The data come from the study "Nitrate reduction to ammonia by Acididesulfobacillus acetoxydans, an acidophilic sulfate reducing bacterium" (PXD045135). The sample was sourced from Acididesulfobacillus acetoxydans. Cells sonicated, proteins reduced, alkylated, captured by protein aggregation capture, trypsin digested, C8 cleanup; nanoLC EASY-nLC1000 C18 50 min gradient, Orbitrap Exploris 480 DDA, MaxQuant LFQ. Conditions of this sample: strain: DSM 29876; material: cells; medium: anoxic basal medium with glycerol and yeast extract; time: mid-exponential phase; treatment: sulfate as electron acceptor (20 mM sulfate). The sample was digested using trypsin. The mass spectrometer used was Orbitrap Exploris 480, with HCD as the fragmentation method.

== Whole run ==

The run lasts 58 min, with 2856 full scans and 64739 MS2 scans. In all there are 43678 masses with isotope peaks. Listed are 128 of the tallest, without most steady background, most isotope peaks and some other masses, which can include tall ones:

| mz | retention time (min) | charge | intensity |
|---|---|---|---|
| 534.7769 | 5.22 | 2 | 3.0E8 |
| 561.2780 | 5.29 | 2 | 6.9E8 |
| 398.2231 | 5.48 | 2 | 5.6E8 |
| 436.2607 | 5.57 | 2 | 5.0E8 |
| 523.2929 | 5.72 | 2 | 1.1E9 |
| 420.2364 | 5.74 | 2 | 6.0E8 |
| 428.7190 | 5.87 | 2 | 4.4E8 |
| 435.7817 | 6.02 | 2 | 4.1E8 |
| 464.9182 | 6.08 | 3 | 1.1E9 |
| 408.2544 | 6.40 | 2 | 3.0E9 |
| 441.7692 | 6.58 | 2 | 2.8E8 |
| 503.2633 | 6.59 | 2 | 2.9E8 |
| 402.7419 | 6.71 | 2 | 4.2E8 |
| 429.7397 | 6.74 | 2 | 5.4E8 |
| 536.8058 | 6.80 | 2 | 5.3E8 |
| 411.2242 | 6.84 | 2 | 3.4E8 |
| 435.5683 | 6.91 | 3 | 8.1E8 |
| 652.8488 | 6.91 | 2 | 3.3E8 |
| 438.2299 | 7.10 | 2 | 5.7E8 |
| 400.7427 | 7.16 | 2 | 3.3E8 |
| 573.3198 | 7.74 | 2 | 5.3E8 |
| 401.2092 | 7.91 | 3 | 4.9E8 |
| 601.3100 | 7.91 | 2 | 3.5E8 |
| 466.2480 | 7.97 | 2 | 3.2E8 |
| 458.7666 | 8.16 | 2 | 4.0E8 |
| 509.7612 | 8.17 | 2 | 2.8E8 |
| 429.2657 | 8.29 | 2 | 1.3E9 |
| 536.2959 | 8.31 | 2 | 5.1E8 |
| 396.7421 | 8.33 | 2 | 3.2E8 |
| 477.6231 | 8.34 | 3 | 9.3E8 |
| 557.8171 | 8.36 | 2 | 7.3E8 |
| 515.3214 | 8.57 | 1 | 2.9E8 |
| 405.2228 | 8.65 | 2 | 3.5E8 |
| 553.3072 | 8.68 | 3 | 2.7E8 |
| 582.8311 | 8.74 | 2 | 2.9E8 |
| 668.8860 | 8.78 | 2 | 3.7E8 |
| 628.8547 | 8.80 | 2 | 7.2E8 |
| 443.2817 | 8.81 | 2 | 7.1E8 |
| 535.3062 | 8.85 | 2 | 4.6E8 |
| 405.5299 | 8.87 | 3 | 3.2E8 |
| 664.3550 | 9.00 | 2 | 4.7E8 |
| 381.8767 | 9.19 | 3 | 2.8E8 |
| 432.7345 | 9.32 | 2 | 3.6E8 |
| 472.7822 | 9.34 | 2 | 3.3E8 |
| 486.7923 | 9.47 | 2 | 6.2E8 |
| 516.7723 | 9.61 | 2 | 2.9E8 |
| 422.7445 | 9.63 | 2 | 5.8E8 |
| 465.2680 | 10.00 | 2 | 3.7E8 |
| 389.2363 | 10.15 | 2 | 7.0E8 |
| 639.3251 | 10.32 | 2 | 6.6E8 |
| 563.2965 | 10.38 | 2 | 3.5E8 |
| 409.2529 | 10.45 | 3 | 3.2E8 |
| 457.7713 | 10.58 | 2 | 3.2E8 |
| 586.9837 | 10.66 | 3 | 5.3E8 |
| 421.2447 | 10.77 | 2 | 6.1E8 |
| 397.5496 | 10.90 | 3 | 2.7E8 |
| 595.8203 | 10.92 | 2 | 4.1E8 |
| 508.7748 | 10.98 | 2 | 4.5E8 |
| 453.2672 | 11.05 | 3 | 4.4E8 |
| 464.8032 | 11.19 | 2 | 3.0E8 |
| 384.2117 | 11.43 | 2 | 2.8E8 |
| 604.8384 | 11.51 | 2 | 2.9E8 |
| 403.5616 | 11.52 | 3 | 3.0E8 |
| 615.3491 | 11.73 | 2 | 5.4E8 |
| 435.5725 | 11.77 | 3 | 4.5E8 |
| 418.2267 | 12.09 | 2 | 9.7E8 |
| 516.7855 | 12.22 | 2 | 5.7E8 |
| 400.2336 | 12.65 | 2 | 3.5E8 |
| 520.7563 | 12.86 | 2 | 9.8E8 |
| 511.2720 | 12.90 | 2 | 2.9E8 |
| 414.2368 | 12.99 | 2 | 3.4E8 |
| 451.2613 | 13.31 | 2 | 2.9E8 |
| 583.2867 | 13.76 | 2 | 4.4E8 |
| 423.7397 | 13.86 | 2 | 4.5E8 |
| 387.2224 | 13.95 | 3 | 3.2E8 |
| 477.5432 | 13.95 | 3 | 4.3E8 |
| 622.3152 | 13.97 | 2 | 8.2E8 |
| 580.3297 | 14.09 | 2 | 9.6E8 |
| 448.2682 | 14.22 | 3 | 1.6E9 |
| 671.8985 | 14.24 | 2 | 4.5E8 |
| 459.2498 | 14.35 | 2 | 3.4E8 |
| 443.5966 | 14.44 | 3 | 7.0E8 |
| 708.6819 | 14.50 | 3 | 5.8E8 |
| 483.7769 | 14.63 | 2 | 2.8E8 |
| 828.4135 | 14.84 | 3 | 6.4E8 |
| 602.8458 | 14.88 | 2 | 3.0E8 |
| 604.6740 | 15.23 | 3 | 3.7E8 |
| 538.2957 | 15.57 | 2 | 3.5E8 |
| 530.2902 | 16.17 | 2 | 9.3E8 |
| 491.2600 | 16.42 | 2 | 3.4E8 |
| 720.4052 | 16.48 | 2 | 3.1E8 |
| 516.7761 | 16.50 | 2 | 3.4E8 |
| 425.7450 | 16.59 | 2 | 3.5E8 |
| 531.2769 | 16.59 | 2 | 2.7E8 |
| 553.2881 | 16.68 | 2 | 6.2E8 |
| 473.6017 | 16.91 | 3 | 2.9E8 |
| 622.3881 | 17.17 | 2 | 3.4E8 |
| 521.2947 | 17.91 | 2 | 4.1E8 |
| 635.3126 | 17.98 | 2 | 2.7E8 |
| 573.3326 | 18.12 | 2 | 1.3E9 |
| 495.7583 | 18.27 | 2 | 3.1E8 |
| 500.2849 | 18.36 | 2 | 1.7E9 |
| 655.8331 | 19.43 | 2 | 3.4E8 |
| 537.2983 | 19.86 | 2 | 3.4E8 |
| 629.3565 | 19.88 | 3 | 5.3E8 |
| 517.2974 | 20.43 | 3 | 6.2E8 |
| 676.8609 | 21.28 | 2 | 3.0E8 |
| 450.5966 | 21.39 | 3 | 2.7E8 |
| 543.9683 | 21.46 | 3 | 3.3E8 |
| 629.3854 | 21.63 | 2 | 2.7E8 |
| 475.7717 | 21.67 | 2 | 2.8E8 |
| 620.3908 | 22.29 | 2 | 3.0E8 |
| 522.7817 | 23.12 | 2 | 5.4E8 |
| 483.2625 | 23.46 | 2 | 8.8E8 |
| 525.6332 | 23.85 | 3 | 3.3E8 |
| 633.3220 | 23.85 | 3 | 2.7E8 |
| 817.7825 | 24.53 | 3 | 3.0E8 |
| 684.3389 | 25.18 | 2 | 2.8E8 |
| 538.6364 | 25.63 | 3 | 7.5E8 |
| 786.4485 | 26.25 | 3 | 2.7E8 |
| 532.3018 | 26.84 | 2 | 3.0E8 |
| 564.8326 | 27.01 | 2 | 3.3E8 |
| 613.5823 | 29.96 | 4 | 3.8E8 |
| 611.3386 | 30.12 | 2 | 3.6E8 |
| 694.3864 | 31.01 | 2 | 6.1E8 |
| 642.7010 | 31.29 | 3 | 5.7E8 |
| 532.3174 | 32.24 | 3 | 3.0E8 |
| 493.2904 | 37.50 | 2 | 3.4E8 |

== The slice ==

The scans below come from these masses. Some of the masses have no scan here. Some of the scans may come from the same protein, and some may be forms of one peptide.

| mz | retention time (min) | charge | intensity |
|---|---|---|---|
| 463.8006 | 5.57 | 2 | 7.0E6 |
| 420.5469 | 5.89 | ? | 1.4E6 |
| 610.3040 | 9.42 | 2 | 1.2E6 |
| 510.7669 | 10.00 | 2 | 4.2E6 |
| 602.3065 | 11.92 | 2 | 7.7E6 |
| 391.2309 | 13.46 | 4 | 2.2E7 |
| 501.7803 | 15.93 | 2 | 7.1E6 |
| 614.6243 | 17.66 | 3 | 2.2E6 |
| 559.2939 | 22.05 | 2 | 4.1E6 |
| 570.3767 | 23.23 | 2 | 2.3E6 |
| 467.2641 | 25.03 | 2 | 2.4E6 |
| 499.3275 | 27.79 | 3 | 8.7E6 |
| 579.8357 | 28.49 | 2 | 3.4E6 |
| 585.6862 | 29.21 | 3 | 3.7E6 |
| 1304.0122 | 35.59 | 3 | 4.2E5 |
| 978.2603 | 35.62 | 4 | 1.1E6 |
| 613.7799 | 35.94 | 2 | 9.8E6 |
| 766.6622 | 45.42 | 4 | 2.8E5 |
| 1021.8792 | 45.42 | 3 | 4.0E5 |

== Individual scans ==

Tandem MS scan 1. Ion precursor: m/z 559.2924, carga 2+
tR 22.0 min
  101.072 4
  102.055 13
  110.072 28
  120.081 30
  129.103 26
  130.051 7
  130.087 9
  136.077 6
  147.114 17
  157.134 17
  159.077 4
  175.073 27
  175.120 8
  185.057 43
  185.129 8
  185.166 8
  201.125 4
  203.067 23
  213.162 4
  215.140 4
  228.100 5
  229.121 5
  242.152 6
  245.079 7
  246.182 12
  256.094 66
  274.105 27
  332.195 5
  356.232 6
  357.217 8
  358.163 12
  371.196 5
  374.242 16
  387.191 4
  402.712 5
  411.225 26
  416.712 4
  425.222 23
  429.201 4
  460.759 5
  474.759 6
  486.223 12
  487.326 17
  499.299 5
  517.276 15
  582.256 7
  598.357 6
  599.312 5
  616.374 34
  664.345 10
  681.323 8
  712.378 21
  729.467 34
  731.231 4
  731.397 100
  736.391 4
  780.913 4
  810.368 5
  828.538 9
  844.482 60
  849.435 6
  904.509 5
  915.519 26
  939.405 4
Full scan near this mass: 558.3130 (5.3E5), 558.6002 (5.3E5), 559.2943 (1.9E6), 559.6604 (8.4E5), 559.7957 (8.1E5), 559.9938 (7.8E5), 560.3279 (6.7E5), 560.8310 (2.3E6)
What each peak is: {"y1 +K": 147.114, "y2 +V": 246.182, "y3 +Q": 374.242, "y4 +I": 487.326, "y5 +E": 616.374, "y6 +D": 731.397, "y7 +L": 844.482, "y8 +A": 915.519, "b2 +DS": 203.067, "b3 +A": 274.105, "b4 +L": 387.191, "y1-18": 129.103, "y1-17": 130.087, "y3-18": 356.232, "y3-17": 357.217, "y5-18": 598.357, "b2-18": 185.057, "b3-18": 256.094, "a2": 175.073, "internal SA": 159.077, "internal LD-28": 201.125, "internal LD": 229.121, "internal IQ": 242.152, "internal DE": 245.079, "internal LDE": 358.163, "internal EIQ": 371.196, "internal ALDE": 429.201, "internal DEIQ": 486.223, "Imm-Q": 101.072, "Imm-E": 102.055}
Best match: DSALDEIQVK
Match probability: 99%
Protein: FlaG protein (DEACI_2062, A0A8S0XD64)
Likely also present: ALREAGNHVISILGAR (3+), giving y1 175.120, b2 185.129, b7 712.378, y7 729.467, y8 828.538, b8 849.435

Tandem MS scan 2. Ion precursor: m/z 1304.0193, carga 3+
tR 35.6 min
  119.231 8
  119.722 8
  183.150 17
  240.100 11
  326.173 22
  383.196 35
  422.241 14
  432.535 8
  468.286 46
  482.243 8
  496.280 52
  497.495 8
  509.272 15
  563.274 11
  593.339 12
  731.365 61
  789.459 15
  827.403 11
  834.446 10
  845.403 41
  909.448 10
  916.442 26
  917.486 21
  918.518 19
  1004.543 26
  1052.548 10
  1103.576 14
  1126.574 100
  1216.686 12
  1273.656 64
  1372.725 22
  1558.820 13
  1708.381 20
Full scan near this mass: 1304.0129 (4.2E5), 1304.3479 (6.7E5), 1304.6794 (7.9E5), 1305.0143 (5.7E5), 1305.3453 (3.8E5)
What each peak is: {"y5": 563.274, "y7 +PA": 731.365, "y8 +N": 845.403, "y9 +A": 916.442, "y11 +PL": 1126.574, "y12 +F": 1273.656, "y13 +V": 1372.725, "b3 +PID": 326.173, "b4 +G": 383.196, "b5 +L": 496.280, "b6 +P": 593.339, "b8 +PV": 789.459, "b10 +QS": 1004.543, "y8-18": 827.403, "y16-18^2": 834.446, "a2": 183.150, "a5": 468.286, "internal PPVQ": 422.241, "internal PQQQ": 482.243}
Best match: PIDGLPPVQSPQQQLLQQQEQGQVFPLANPASEEAK
Match probability: 90%
Protein: FlaG protein (DEACI_2062, A0A8S0XD64)

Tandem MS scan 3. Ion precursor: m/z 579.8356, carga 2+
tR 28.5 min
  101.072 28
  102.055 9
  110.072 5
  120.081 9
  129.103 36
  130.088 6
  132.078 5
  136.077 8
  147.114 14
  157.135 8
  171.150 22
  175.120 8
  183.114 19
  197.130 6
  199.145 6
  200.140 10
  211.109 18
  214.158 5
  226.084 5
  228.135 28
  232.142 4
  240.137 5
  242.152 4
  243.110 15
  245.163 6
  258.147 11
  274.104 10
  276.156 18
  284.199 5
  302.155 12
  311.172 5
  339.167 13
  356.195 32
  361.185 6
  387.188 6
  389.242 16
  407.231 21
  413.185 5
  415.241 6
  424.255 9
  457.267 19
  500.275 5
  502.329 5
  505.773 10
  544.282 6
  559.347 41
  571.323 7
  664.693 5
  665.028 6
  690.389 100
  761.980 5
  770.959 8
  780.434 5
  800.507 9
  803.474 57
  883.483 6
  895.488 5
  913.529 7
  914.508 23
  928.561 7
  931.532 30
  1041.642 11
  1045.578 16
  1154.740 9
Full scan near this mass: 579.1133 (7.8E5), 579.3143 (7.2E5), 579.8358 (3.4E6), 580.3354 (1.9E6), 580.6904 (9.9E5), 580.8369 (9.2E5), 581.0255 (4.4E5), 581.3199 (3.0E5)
What each peak is: {"y1 +K": 147.114, "y2 +E": 276.156, "y3 +I": 389.242, "y4 +L": 502.329, "y5 +G": 559.347, "y6 +M": 690.389, "y7 +I": 803.474, "y8 +Q": 931.532, "y9 +N": 1045.578, "b2 +LN": 228.135, "b3 +Q": 356.195, "y1-18": 129.103, "y1-17": 130.088, "y2-18": 258.147, "y8-18": 913.529, "y8-17": 914.508, "y8-18^2": 457.267, "b2-17": 211.109, "b3-17": 339.167, "a2": 200.140, "parent-17^2": 571.323, "internal QI-28": 214.158, "internal QI": 242.152, "internal NQ": 243.110, "internal GLI": 284.199, "internal IMG": 302.155, "internal IMGL": 415.241, "Imm-Q": 101.072, "Imm-E": 102.055}
Best match: LNQIMGLIEK
Match probability: 99%
Protein: FlaG protein (DEACI_2062, A0A8S0XD64)

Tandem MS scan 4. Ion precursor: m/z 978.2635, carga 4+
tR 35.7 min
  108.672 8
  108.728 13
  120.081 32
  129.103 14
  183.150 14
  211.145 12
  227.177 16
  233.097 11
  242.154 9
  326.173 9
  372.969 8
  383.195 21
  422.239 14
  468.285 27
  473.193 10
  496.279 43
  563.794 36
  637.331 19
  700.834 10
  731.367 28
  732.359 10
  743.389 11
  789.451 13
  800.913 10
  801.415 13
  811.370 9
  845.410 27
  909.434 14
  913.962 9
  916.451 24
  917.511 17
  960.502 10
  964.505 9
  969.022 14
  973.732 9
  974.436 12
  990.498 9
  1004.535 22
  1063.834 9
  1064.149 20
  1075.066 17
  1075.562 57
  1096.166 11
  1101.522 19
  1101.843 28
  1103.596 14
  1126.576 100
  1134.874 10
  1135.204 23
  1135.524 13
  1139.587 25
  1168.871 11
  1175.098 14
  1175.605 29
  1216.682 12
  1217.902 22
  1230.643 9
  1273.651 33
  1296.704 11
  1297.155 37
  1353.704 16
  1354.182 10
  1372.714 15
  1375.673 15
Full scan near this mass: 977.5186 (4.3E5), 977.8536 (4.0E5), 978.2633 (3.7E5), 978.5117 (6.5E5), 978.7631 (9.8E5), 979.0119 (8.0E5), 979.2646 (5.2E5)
The same neutral mass as scan 2, in a different charge state and at about the same time. Shared peaks include that scan's b8, b10, y7, y8, y9, y11, y12 and y13.
What each peak is: {"y7": 731.367, "y8 +N": 845.410, "y9 +A": 916.451, "y11 +PL": 1126.576, "y11^2": 563.794, "y12 +F": 1273.651, "y12^2": 637.331, "y13 +V": 1372.714, "b2 +PI": 211.145, "b3 +D": 326.173, "b4 +G": 383.195, "b5 +L": 496.279, "b8 +PPV": 789.451, "b9 +Q": 917.511, "b10 +S": 1004.535, "y1-18": 129.103, "a2": 183.150, "a5": 468.285, "Imm-F": 120.081}
Best match: PIDGLPPVQSPQQQLLQQQEQGQVFPLANPASEEAK
Match probability: 90%
Protein: FlaG protein (DEACI_2062, A0A8S0XD64)

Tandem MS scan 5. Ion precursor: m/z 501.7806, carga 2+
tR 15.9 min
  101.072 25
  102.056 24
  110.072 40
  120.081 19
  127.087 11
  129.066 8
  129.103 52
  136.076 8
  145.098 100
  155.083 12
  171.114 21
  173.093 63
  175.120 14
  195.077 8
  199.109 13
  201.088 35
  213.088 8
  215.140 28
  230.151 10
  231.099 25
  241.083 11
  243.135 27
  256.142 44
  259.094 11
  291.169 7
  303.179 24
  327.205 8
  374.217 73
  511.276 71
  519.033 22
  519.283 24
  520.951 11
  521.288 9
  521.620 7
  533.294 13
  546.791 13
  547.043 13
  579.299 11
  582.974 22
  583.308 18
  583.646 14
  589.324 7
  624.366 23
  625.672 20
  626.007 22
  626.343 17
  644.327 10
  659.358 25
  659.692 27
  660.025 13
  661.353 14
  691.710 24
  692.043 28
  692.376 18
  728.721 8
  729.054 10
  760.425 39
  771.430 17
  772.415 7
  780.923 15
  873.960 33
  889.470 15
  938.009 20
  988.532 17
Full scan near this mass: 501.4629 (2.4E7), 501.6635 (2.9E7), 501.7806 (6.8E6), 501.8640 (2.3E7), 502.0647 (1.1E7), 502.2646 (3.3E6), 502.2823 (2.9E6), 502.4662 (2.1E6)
What each peak is: {"y3 +SGK": 291.169, "y5 +EL": 533.294, "y6 +Q": 661.353, "y7 +V": 760.425, "y8 +E": 889.470, "b2 +LE": 243.135, "y1-18": 129.103, "y6-17": 644.327, "a2": 215.140, "Imm-Q": 101.072, "Imm-E": 102.056}
Best match: LEVQELSGK
Match probability: 90%
Protein: Pyridoxamine 5'-phosphate oxidase (DEACI_1155, A0A8S0WWX2)
Likely also present: TAEEPTKGELRDGKGYFLHAGAR (5+), giving b2 173.093, y1 175.120, y3 303.179, y4 374.217, y5 511.276, y7 771.430

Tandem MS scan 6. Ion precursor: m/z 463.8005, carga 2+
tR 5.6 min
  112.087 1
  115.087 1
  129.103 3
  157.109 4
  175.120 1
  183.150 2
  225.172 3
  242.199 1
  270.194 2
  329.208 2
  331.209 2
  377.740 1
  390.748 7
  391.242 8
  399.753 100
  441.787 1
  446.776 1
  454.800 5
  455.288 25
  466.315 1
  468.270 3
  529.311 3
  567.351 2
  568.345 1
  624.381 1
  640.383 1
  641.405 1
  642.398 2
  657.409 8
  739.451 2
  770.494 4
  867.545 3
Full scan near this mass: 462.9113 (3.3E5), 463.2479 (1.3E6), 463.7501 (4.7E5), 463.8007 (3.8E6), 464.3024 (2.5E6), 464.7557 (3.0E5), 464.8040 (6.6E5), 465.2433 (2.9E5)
What each peak is: {"y6": 657.409, "y6^2": 329.208, "y7 +L": 770.494, "b2 +RL": 270.194, "b4 +PV": 466.315, "b6 +TG": 624.381, "b7^2 +R": 390.748, "y1-18": 129.103, "y6-17": 640.383, "a2": 242.199, "parent-18^2": 454.800, "parent-17^2": 455.288, "Imm-R-17": 112.087}
Best match: RLPVTGRK
Match probability: 99%
Protein: FlaG protein (DEACI_2062, A0A8S0XD64)

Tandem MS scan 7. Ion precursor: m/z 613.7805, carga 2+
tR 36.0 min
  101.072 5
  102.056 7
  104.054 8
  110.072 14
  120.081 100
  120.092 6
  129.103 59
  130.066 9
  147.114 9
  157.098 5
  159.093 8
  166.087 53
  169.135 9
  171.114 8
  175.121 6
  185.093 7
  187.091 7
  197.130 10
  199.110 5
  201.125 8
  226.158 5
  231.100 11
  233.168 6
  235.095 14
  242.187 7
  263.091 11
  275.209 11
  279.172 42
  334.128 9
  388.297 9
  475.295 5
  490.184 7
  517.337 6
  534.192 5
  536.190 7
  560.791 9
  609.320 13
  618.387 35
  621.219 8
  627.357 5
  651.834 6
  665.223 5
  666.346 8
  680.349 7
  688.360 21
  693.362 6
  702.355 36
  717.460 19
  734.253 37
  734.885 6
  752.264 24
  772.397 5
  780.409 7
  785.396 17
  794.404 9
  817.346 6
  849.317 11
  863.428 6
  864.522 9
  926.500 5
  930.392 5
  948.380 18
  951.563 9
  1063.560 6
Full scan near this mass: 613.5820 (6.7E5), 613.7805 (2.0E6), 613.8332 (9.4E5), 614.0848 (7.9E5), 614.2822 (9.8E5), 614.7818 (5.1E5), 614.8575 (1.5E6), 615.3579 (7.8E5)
What each peak is: {"y1 +F": 166.087, "y2 +L": 279.172, "y4 +PV": 475.295, "b2 +MM": 263.091, "b3 +A": 334.128, "b5 +SD": 536.190, "b6 +E": 665.223, "b7 +S": 752.264, "b8 +P": 849.317, "b9 +V": 948.380, "b7-18": 734.253, "a2": 235.095, "internal SP-28": 157.098, "internal PV-28": 169.135, "internal SP": 185.093, "internal PV": 197.130, "Imm-E": 102.056, "Imm-M": 104.054, "Imm-F": 120.081}
Best match: MMASDESPVLF
Match probability: 99%
Protein: Universal stress protein (DEACI_0569, A0A8S0X3B0)
Likely also present: TPKLDELEHGPWPSFVTEIKK (4+), giving y1 147.114, b2 199.110, y2 275.209, y3 388.297, y4 517.337, y5 618.387, y6 717.460, y7 864.522, y8 951.563

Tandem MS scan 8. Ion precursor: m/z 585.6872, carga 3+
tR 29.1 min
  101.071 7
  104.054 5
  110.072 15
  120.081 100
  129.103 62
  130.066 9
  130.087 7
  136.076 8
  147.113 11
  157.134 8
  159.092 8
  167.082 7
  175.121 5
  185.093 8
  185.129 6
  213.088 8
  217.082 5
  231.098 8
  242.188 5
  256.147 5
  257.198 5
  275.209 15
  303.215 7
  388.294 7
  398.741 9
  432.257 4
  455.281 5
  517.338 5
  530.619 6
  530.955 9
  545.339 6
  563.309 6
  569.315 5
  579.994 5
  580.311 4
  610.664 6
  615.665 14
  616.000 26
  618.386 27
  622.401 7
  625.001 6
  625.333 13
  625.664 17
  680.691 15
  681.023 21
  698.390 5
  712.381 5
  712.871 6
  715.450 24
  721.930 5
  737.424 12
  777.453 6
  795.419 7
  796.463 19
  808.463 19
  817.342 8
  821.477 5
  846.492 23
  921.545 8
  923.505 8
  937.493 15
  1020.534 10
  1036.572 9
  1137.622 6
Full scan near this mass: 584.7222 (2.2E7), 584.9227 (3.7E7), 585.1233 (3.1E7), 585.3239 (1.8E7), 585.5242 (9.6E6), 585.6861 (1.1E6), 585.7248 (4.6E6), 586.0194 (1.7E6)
What each peak is: {"y1 +R": 175.121, "y2 +K": 303.215, "y3 +E": 432.257, "y4 +I": 545.339, "y6 +GL": 715.450, "y7 +M": 846.492, "y12^2": 721.930, "y14^2 +AQ": 821.477, "b2 +LA": 185.129, "b7": 796.463, "b7^2": 398.741, "b8^2 +I": 455.281, "y13-17^2": 777.453, "a2": 157.134, "Imm-Q": 101.071, "Imm-M": 104.054}
Best match: LAQKLNQIMGLIEKR
Match probability: 99%
Protein: FlaG protein (DEACI_2062, A0A8S0XD64)
Likely also present: QGFTNATDLADYLAKK (3+), giving y1 147.113, y2 275.209, y6 737.424, y7 808.463, y8 921.545, y9 1036.572, y10 1137.622

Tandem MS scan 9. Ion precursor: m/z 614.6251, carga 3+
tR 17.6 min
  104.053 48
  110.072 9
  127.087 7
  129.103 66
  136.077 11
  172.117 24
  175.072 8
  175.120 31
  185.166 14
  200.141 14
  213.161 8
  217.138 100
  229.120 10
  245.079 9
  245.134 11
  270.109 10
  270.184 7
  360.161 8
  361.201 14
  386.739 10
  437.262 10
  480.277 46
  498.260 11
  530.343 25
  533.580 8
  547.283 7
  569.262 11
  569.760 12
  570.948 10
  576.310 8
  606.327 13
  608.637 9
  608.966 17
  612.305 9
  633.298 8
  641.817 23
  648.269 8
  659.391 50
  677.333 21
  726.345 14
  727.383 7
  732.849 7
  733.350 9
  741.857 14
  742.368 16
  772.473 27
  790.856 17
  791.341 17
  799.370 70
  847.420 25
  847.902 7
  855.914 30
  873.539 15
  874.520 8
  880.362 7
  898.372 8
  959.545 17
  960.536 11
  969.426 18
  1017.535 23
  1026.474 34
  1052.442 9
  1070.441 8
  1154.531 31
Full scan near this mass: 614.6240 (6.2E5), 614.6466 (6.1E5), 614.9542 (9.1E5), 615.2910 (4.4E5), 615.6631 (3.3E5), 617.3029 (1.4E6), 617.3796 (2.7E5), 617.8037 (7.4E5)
What each peak is: {"y1 +R": 175.120, "y2 +W": 361.201, "y3 +H": 498.260, "y4 +N": 612.305, "y5 +N": 726.345, "y8 +GGW": 1026.474, "y9 +Q": 1154.531, "y10^2 +K": 641.817, "y11^2 +A": 677.333, "y12^2 +E": 741.857, "y13^2 +D": 799.370, "y14^2 +L": 855.914, "y14^3": 570.948, "b2 +ML": 245.134, "b3 +D": 360.161, "y9-17^2": 569.262, "y10-17^2": 633.298, "y12-18^2": 732.849, "y12-17^2": 733.350, "y13-17^2": 790.856, "a2": 217.138, "internal AK": 200.141, "internal LD": 229.120, "internal DE": 245.079, "Imm-M": 104.053, "Imm-H": 110.072, "y9-17^2 isotope": 569.760}
Best match: MLDEAKQGGWNNHWR
Match probability: 99%
Protein: D21 class N6 adenine-specific DNA methyltransferase signature (DEACI_1510, A0A8S0XW80)

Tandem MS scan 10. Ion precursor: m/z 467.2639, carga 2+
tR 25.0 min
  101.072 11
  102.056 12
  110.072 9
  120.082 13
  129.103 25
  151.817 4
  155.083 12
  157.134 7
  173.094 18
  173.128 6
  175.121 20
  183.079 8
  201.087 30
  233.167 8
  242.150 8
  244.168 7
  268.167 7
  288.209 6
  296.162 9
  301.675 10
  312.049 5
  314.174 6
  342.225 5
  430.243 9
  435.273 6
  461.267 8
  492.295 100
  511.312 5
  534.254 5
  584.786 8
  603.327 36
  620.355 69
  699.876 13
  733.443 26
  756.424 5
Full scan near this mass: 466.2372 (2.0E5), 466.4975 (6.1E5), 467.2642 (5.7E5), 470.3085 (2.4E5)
What each peak is: {"y1 +R": 175.121, "y2 +L": 288.209, "y3 +F": 435.273, "y4 +G": 492.295, "y5 +Q": 620.355, "y6 +L": 733.443, "b2 +EA": 201.087, "b3 +L": 314.174, "y5-17": 603.327, "b2-18": 183.079, "b3-18": 296.162, "a1": 102.056, "a2": 173.094, "internal LQ": 242.150, "Imm-Q": 101.072, "Imm-F": 120.082}
Best match: EALQGFLR
Match probability: 99%
Protein: Pyridoxamine 5'-phosphate oxidase (DEACI_1155, A0A8S0WWX2)

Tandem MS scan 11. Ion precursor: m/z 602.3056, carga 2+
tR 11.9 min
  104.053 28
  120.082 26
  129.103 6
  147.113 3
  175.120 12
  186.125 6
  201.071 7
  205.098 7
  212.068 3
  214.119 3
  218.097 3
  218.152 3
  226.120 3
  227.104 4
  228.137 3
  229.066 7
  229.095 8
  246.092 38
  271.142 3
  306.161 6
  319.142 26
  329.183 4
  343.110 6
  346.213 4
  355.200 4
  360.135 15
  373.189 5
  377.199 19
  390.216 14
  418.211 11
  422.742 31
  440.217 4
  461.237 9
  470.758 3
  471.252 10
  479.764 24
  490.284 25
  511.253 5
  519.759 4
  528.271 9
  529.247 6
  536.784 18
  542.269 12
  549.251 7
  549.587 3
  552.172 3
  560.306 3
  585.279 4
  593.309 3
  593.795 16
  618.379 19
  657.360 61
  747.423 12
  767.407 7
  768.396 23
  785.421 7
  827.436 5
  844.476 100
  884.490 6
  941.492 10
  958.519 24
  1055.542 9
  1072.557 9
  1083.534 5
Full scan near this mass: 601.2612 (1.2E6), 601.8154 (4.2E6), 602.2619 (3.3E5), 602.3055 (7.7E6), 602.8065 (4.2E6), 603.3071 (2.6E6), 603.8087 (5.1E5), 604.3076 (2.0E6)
What each peak is: {"y1 +R": 175.120, "y2 +M": 306.161, "y3 +A": 377.199, "y4 +L": 490.284, "y5 +K": 618.379, "y6 +E": 747.423, "y7 +P": 844.476, "y7^2": 422.742, "y8 +N": 958.519, "y8^2": 479.764, "y9 +N": 1072.557, "y9^2": 536.784, "b2 +MN": 246.092, "b3 +N": 360.135, "y8-17": 941.492, "y8-18^2": 470.758, "y8-17^2": 471.252, "y9-17": 1055.542, "y9-17^2": 528.271, "b2-17": 229.066, "b3-17": 343.110, "a2": 218.097, "parent-17^2": 593.795, "internal PE": 227.104, "internal NN": 229.095, "internal PEK": 355.200, "Imm-M": 104.053}
Best match: MNNPEKLAMR
Match probability: 99%
Protein: D21 class N6 adenine-specific DNA methyltransferase signature (DEACI_1510, A0A8S0XW80)

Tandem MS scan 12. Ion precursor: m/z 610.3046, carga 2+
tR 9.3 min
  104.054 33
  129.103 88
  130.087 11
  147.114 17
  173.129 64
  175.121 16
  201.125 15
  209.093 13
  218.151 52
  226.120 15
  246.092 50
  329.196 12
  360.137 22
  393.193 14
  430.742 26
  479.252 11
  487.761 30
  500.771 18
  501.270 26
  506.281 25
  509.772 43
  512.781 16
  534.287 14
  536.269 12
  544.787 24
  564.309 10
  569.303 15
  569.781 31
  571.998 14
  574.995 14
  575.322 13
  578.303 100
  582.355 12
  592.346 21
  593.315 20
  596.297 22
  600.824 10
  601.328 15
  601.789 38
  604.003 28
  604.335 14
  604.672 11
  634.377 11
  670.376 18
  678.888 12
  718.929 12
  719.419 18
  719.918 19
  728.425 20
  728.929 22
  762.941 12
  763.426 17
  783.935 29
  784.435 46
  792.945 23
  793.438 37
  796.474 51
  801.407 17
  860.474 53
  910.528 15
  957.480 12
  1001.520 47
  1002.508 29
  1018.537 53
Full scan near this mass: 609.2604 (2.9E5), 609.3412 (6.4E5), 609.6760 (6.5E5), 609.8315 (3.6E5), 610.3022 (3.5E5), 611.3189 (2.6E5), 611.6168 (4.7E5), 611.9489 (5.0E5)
Relative to scan 11, the neutral mass is about 16.00 Da heavier. Recurring here: that scan's b2, b3 and y1. Moved by the same mass: that scan's y3 to 393.193, y4 to 506.281, y5 to 634.377, y6 to 763.426, y7 to 860.474.
What each peak is: {"y1 +R": 175.121, "y3 +AM(+15.99)": 393.193, "y4 +L": 506.281, "y5 +K": 634.377, "y6 +E": 763.426, "y7 +P": 860.474, "y7^2": 430.742, "y8^2 +N": 487.761, "y9^2 +N": 544.787, "b2 +MN": 246.092, "b3 +N": 360.137, "y3-64": 329.196, "y7-64": 796.474, "y8-17^2": 479.252, "y9-17^2": 536.269, "parent-64^2": 578.303, "parent-17^2": 601.789, "Imm-M": 104.054}
Best match: MNNPEKLAM(+15.99)R
Match probability: 99%
Protein: D21 class N6 adenine-specific DNA methyltransferase signature (DEACI_1510, A0A8S0XW80)

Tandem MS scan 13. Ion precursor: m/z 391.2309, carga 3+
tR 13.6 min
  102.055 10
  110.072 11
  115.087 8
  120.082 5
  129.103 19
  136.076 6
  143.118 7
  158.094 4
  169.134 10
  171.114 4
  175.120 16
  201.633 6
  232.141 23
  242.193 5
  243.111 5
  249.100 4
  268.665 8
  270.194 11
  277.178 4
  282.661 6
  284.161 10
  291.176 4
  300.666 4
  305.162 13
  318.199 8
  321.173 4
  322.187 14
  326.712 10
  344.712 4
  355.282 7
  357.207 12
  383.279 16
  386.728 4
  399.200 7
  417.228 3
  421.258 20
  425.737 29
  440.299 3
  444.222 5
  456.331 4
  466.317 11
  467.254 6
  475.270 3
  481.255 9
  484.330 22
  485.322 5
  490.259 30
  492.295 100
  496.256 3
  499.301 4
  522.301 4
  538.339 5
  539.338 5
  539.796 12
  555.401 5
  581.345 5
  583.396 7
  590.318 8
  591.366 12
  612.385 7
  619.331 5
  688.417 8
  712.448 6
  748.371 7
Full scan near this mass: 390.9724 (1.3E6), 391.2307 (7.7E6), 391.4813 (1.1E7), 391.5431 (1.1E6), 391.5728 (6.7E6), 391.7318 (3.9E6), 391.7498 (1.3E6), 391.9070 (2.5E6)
What each peak is: {"y1 +R": 175.120, "y2 +F": 322.187, "y3 +V": 421.258, "y4 +A": 492.295, "b2^2 +KK": 129.103, "y1-17": 158.094, "y2-17": 305.162, "y4-17": 475.270, "b4-18": 499.301, "Imm-F": 120.082, "Imm-Y": 136.076}
Best match: KKPYYAVFR
Match probability: 90%
Protein: D21 class N6 adenine-specific DNA methyltransferase signature (DEACI_1510, A0A8S0XW80)

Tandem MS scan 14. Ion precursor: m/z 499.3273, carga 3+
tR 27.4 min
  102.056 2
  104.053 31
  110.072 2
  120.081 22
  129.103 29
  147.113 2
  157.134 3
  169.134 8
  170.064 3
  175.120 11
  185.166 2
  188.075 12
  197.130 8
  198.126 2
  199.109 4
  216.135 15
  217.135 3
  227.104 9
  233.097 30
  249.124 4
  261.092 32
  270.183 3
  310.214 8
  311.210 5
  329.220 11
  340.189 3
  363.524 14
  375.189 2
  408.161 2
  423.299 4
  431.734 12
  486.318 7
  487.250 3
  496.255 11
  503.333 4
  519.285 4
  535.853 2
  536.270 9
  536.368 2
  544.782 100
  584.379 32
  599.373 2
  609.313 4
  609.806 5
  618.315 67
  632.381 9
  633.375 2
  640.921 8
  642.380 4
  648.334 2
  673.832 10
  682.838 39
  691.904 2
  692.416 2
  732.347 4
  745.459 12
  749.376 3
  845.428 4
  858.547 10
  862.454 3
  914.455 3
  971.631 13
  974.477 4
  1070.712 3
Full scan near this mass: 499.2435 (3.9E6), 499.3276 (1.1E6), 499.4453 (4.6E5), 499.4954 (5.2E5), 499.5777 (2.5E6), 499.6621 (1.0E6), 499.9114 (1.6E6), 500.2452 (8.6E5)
What each peak is: {"y1 +R": 175.120, "y4 +KLS": 503.333, "y5 +E": 632.381, "y6 +I": 745.459, "y7 +L": 858.547, "y8 +L": 971.631, "y8^2": 486.318, "y9^2 +V": 535.853, "y10^2 +P": 584.379, "y11^2 +I": 640.921, "b2 +SK": 216.135, "b3 +I": 329.220, "b2-18": 198.126, "b2-17": 199.109, "b3-18": 311.210, "internal IPV": 310.214, "internal IPVL": 423.299, "Imm-E": 102.056}
Best match: SKIPVLLIEKLSR
Match probability: 99%
Protein: Universal stress protein (DEACI_0569, A0A8S0X3B0)

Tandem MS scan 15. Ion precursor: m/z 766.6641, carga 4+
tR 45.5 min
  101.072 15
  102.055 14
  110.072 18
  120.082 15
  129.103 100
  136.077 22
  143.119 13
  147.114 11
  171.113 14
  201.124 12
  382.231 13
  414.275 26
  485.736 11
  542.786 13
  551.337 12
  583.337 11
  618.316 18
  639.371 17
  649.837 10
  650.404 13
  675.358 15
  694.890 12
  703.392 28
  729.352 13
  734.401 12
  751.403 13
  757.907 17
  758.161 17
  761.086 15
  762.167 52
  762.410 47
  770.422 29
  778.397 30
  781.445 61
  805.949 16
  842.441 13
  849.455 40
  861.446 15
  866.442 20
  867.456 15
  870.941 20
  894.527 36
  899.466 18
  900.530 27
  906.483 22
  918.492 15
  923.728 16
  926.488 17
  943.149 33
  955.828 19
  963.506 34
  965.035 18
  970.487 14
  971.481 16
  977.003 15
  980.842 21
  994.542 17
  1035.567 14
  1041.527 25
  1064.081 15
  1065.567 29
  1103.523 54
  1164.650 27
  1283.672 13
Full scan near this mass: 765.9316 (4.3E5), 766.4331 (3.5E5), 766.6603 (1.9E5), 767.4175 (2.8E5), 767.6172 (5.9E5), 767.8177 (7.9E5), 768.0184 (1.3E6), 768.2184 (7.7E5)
What each peak is: {"y7": 866.442, "y8 +K": 994.542, "y9 +A": 1065.567, "y10 +V": 1164.650, "y11^2 +I": 639.371, "y12^2 +Q": 703.392, "y14^2 +YE": 849.455, "y16^2 +DL": 963.506, "y22^2": 1283.672, "b19^2": 1035.567, "y12-17^2": 694.890, "b12-18^2": 618.316, "b13-17^2": 675.358, "a1": 101.072, "parent-18^4": 762.167, "parent-17^4": 762.410, "Imm-E": 102.055, "Imm-F": 120.082, "Imm-Y": 136.077}
Best match: QALGKPDVESLDLYEQIVAKTNEIFSR
Match probability: 90%
Protein: Universal stress protein (DEACI_0569, A0A8S0X3B0)
Likely also present: SGGERIDATTDPKGAVANLVEKVFQENIIMVHPAVK (5+), giving y1 147.114, y4 414.275, y5 551.337, y6 650.404, y7 781.445, y8 894.527

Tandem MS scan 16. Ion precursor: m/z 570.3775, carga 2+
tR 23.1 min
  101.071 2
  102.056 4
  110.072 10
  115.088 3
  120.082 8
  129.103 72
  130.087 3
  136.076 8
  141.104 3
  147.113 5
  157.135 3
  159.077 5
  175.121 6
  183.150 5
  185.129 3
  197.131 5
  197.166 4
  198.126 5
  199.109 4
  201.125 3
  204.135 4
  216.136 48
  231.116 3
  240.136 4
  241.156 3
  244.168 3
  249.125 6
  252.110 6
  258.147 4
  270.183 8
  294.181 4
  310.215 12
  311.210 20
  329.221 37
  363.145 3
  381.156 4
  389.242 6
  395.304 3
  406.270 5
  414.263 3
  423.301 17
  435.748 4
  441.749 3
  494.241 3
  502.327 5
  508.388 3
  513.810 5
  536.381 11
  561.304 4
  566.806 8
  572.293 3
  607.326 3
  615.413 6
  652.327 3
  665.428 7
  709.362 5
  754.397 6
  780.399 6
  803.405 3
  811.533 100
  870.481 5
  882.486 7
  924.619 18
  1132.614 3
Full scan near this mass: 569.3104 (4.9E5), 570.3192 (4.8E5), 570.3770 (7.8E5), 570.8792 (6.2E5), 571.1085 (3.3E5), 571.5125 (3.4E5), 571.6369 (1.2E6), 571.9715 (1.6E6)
Compared with scan 14, the neutral mass is about 356.22 Da lighter. The peaks in common include that scan's b2 and b3. Shifted by that mass, divided by the ion's charge: that scan's y4 to 147.113 (y1 here), y6 to 389.242 (y3 here), y7 to 502.327 (y4 here), y8 to 615.413 (y5 here), y10^2 to 406.270 (y7^2 here).
What each peak is: {"y1 +K": 147.113, "y3 +IE": 389.242, "y4 +L": 502.327, "y5 +L": 615.413, "y7 +PV": 811.533, "y7^2": 406.270, "y8 +I": 924.619, "b2 +SK": 216.136, "b3 +I": 329.221, "y1-18": 129.103, "y1-17": 130.087, "y2-18": 258.147, "b2-18": 198.126, "b2-17": 199.109, "b3-18": 311.210, "internal PV": 197.131, "internal IPV": 310.215, "internal IPVL": 423.301, "internal PVLLI": 536.381, "internal PVLLIE": 665.428, "Imm-E": 102.056}
Best match: SKIPVLLIEK
Match probability: 99%
Protein: Universal stress protein (DEACI_0569, A0A8S0X3B0)

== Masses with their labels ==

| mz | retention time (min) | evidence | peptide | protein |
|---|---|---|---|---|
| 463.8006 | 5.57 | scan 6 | RLPVTGRK | FlaG protein (A0A8S0XD64) |
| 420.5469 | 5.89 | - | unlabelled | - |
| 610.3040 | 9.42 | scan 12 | MNNPEKLAM(+15.99)R | D21 class N6 adenine-specific DNA methyltransferase signature (A0A8S0XW80) |
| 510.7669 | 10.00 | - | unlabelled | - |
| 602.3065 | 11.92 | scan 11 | MNNPEKLAMR | D21 class N6 adenine-specific DNA methyltransferase signature (A0A8S0XW80) |
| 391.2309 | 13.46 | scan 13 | KKPYYAVFR | D21 class N6 adenine-specific DNA methyltransferase signature (A0A8S0XW80) |
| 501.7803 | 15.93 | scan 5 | LEVQELSGK | Pyridoxamine 5'-phosphate oxidase (A0A8S0WWX2) |
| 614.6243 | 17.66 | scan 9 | MLDEAKQGGWNNHWR | D21 class N6 adenine-specific DNA methyltransferase signature (A0A8S0XW80) |
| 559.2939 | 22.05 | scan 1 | DSALDEIQVK | FlaG protein (A0A8S0XD64) |
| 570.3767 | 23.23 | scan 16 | SKIPVLLIEK | Universal stress protein (A0A8S0X3B0) |
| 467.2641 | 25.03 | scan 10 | EALQGFLR | Pyridoxamine 5'-phosphate oxidase (A0A8S0WWX2) |
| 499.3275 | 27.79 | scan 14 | SKIPVLLIEKLSR | Universal stress protein (A0A8S0X3B0) |
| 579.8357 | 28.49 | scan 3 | LNQIMGLIEK | FlaG protein (A0A8S0XD64) |
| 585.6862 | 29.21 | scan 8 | LAQKLNQIMGLIEKR | FlaG protein (A0A8S0XD64) |
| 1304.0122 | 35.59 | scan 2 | PIDGLPPVQSPQQQLLQQQEQGQVFPLANPASEEAK | FlaG protein (A0A8S0XD64) |
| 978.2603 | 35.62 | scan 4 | PIDGLPPVQSPQQQLLQQQEQGQVFPLANPASEEAK | FlaG protein (A0A8S0XD64) |
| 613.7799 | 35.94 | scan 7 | MMASDESPVLF | Universal stress protein (A0A8S0X3B0) |
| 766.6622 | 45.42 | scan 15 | QALGKPDVESLDLYEQIVAKTNEIFSR | Universal stress protein (A0A8S0X3B0) |
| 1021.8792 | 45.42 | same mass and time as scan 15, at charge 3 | QALGKPDVESLDLYEQIVAKTNEIFSR | Universal stress protein (A0A8S0X3B0) |

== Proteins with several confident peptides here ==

- Scans 1, 2, 3, 4, 6 and 8: 5 peptides of FlaG protein (DEACI_2062, A0A8S0XD64). These scans cover residues 2-37, 44-51, 74-88 and 98-107 of its 144 residues.
- Scans 5 and 10: 2 peptides of Pyridoxamine 5'-phosphate oxidase (DEACI_1155, A0A8S0WWX2). These scans cover residues 110-117 and 143-151 of its 154 residues.
- Scans 7, 14, 15 and 16: 4 peptides of Universal stress protein (DEACI_0569, A0A8S0X3B0). These scans cover residues 92-118, 182-194 and 213-223 of its 223 residues.
- Scans 9, 11, 12 and 13: 3 peptides of D21 class N6 adenine-specific DNA methyltransferase signature (DEACI_1510, A0A8S0XW80). These scans cover residues 1-10, 273-287 and 594-602 of its 631 residues.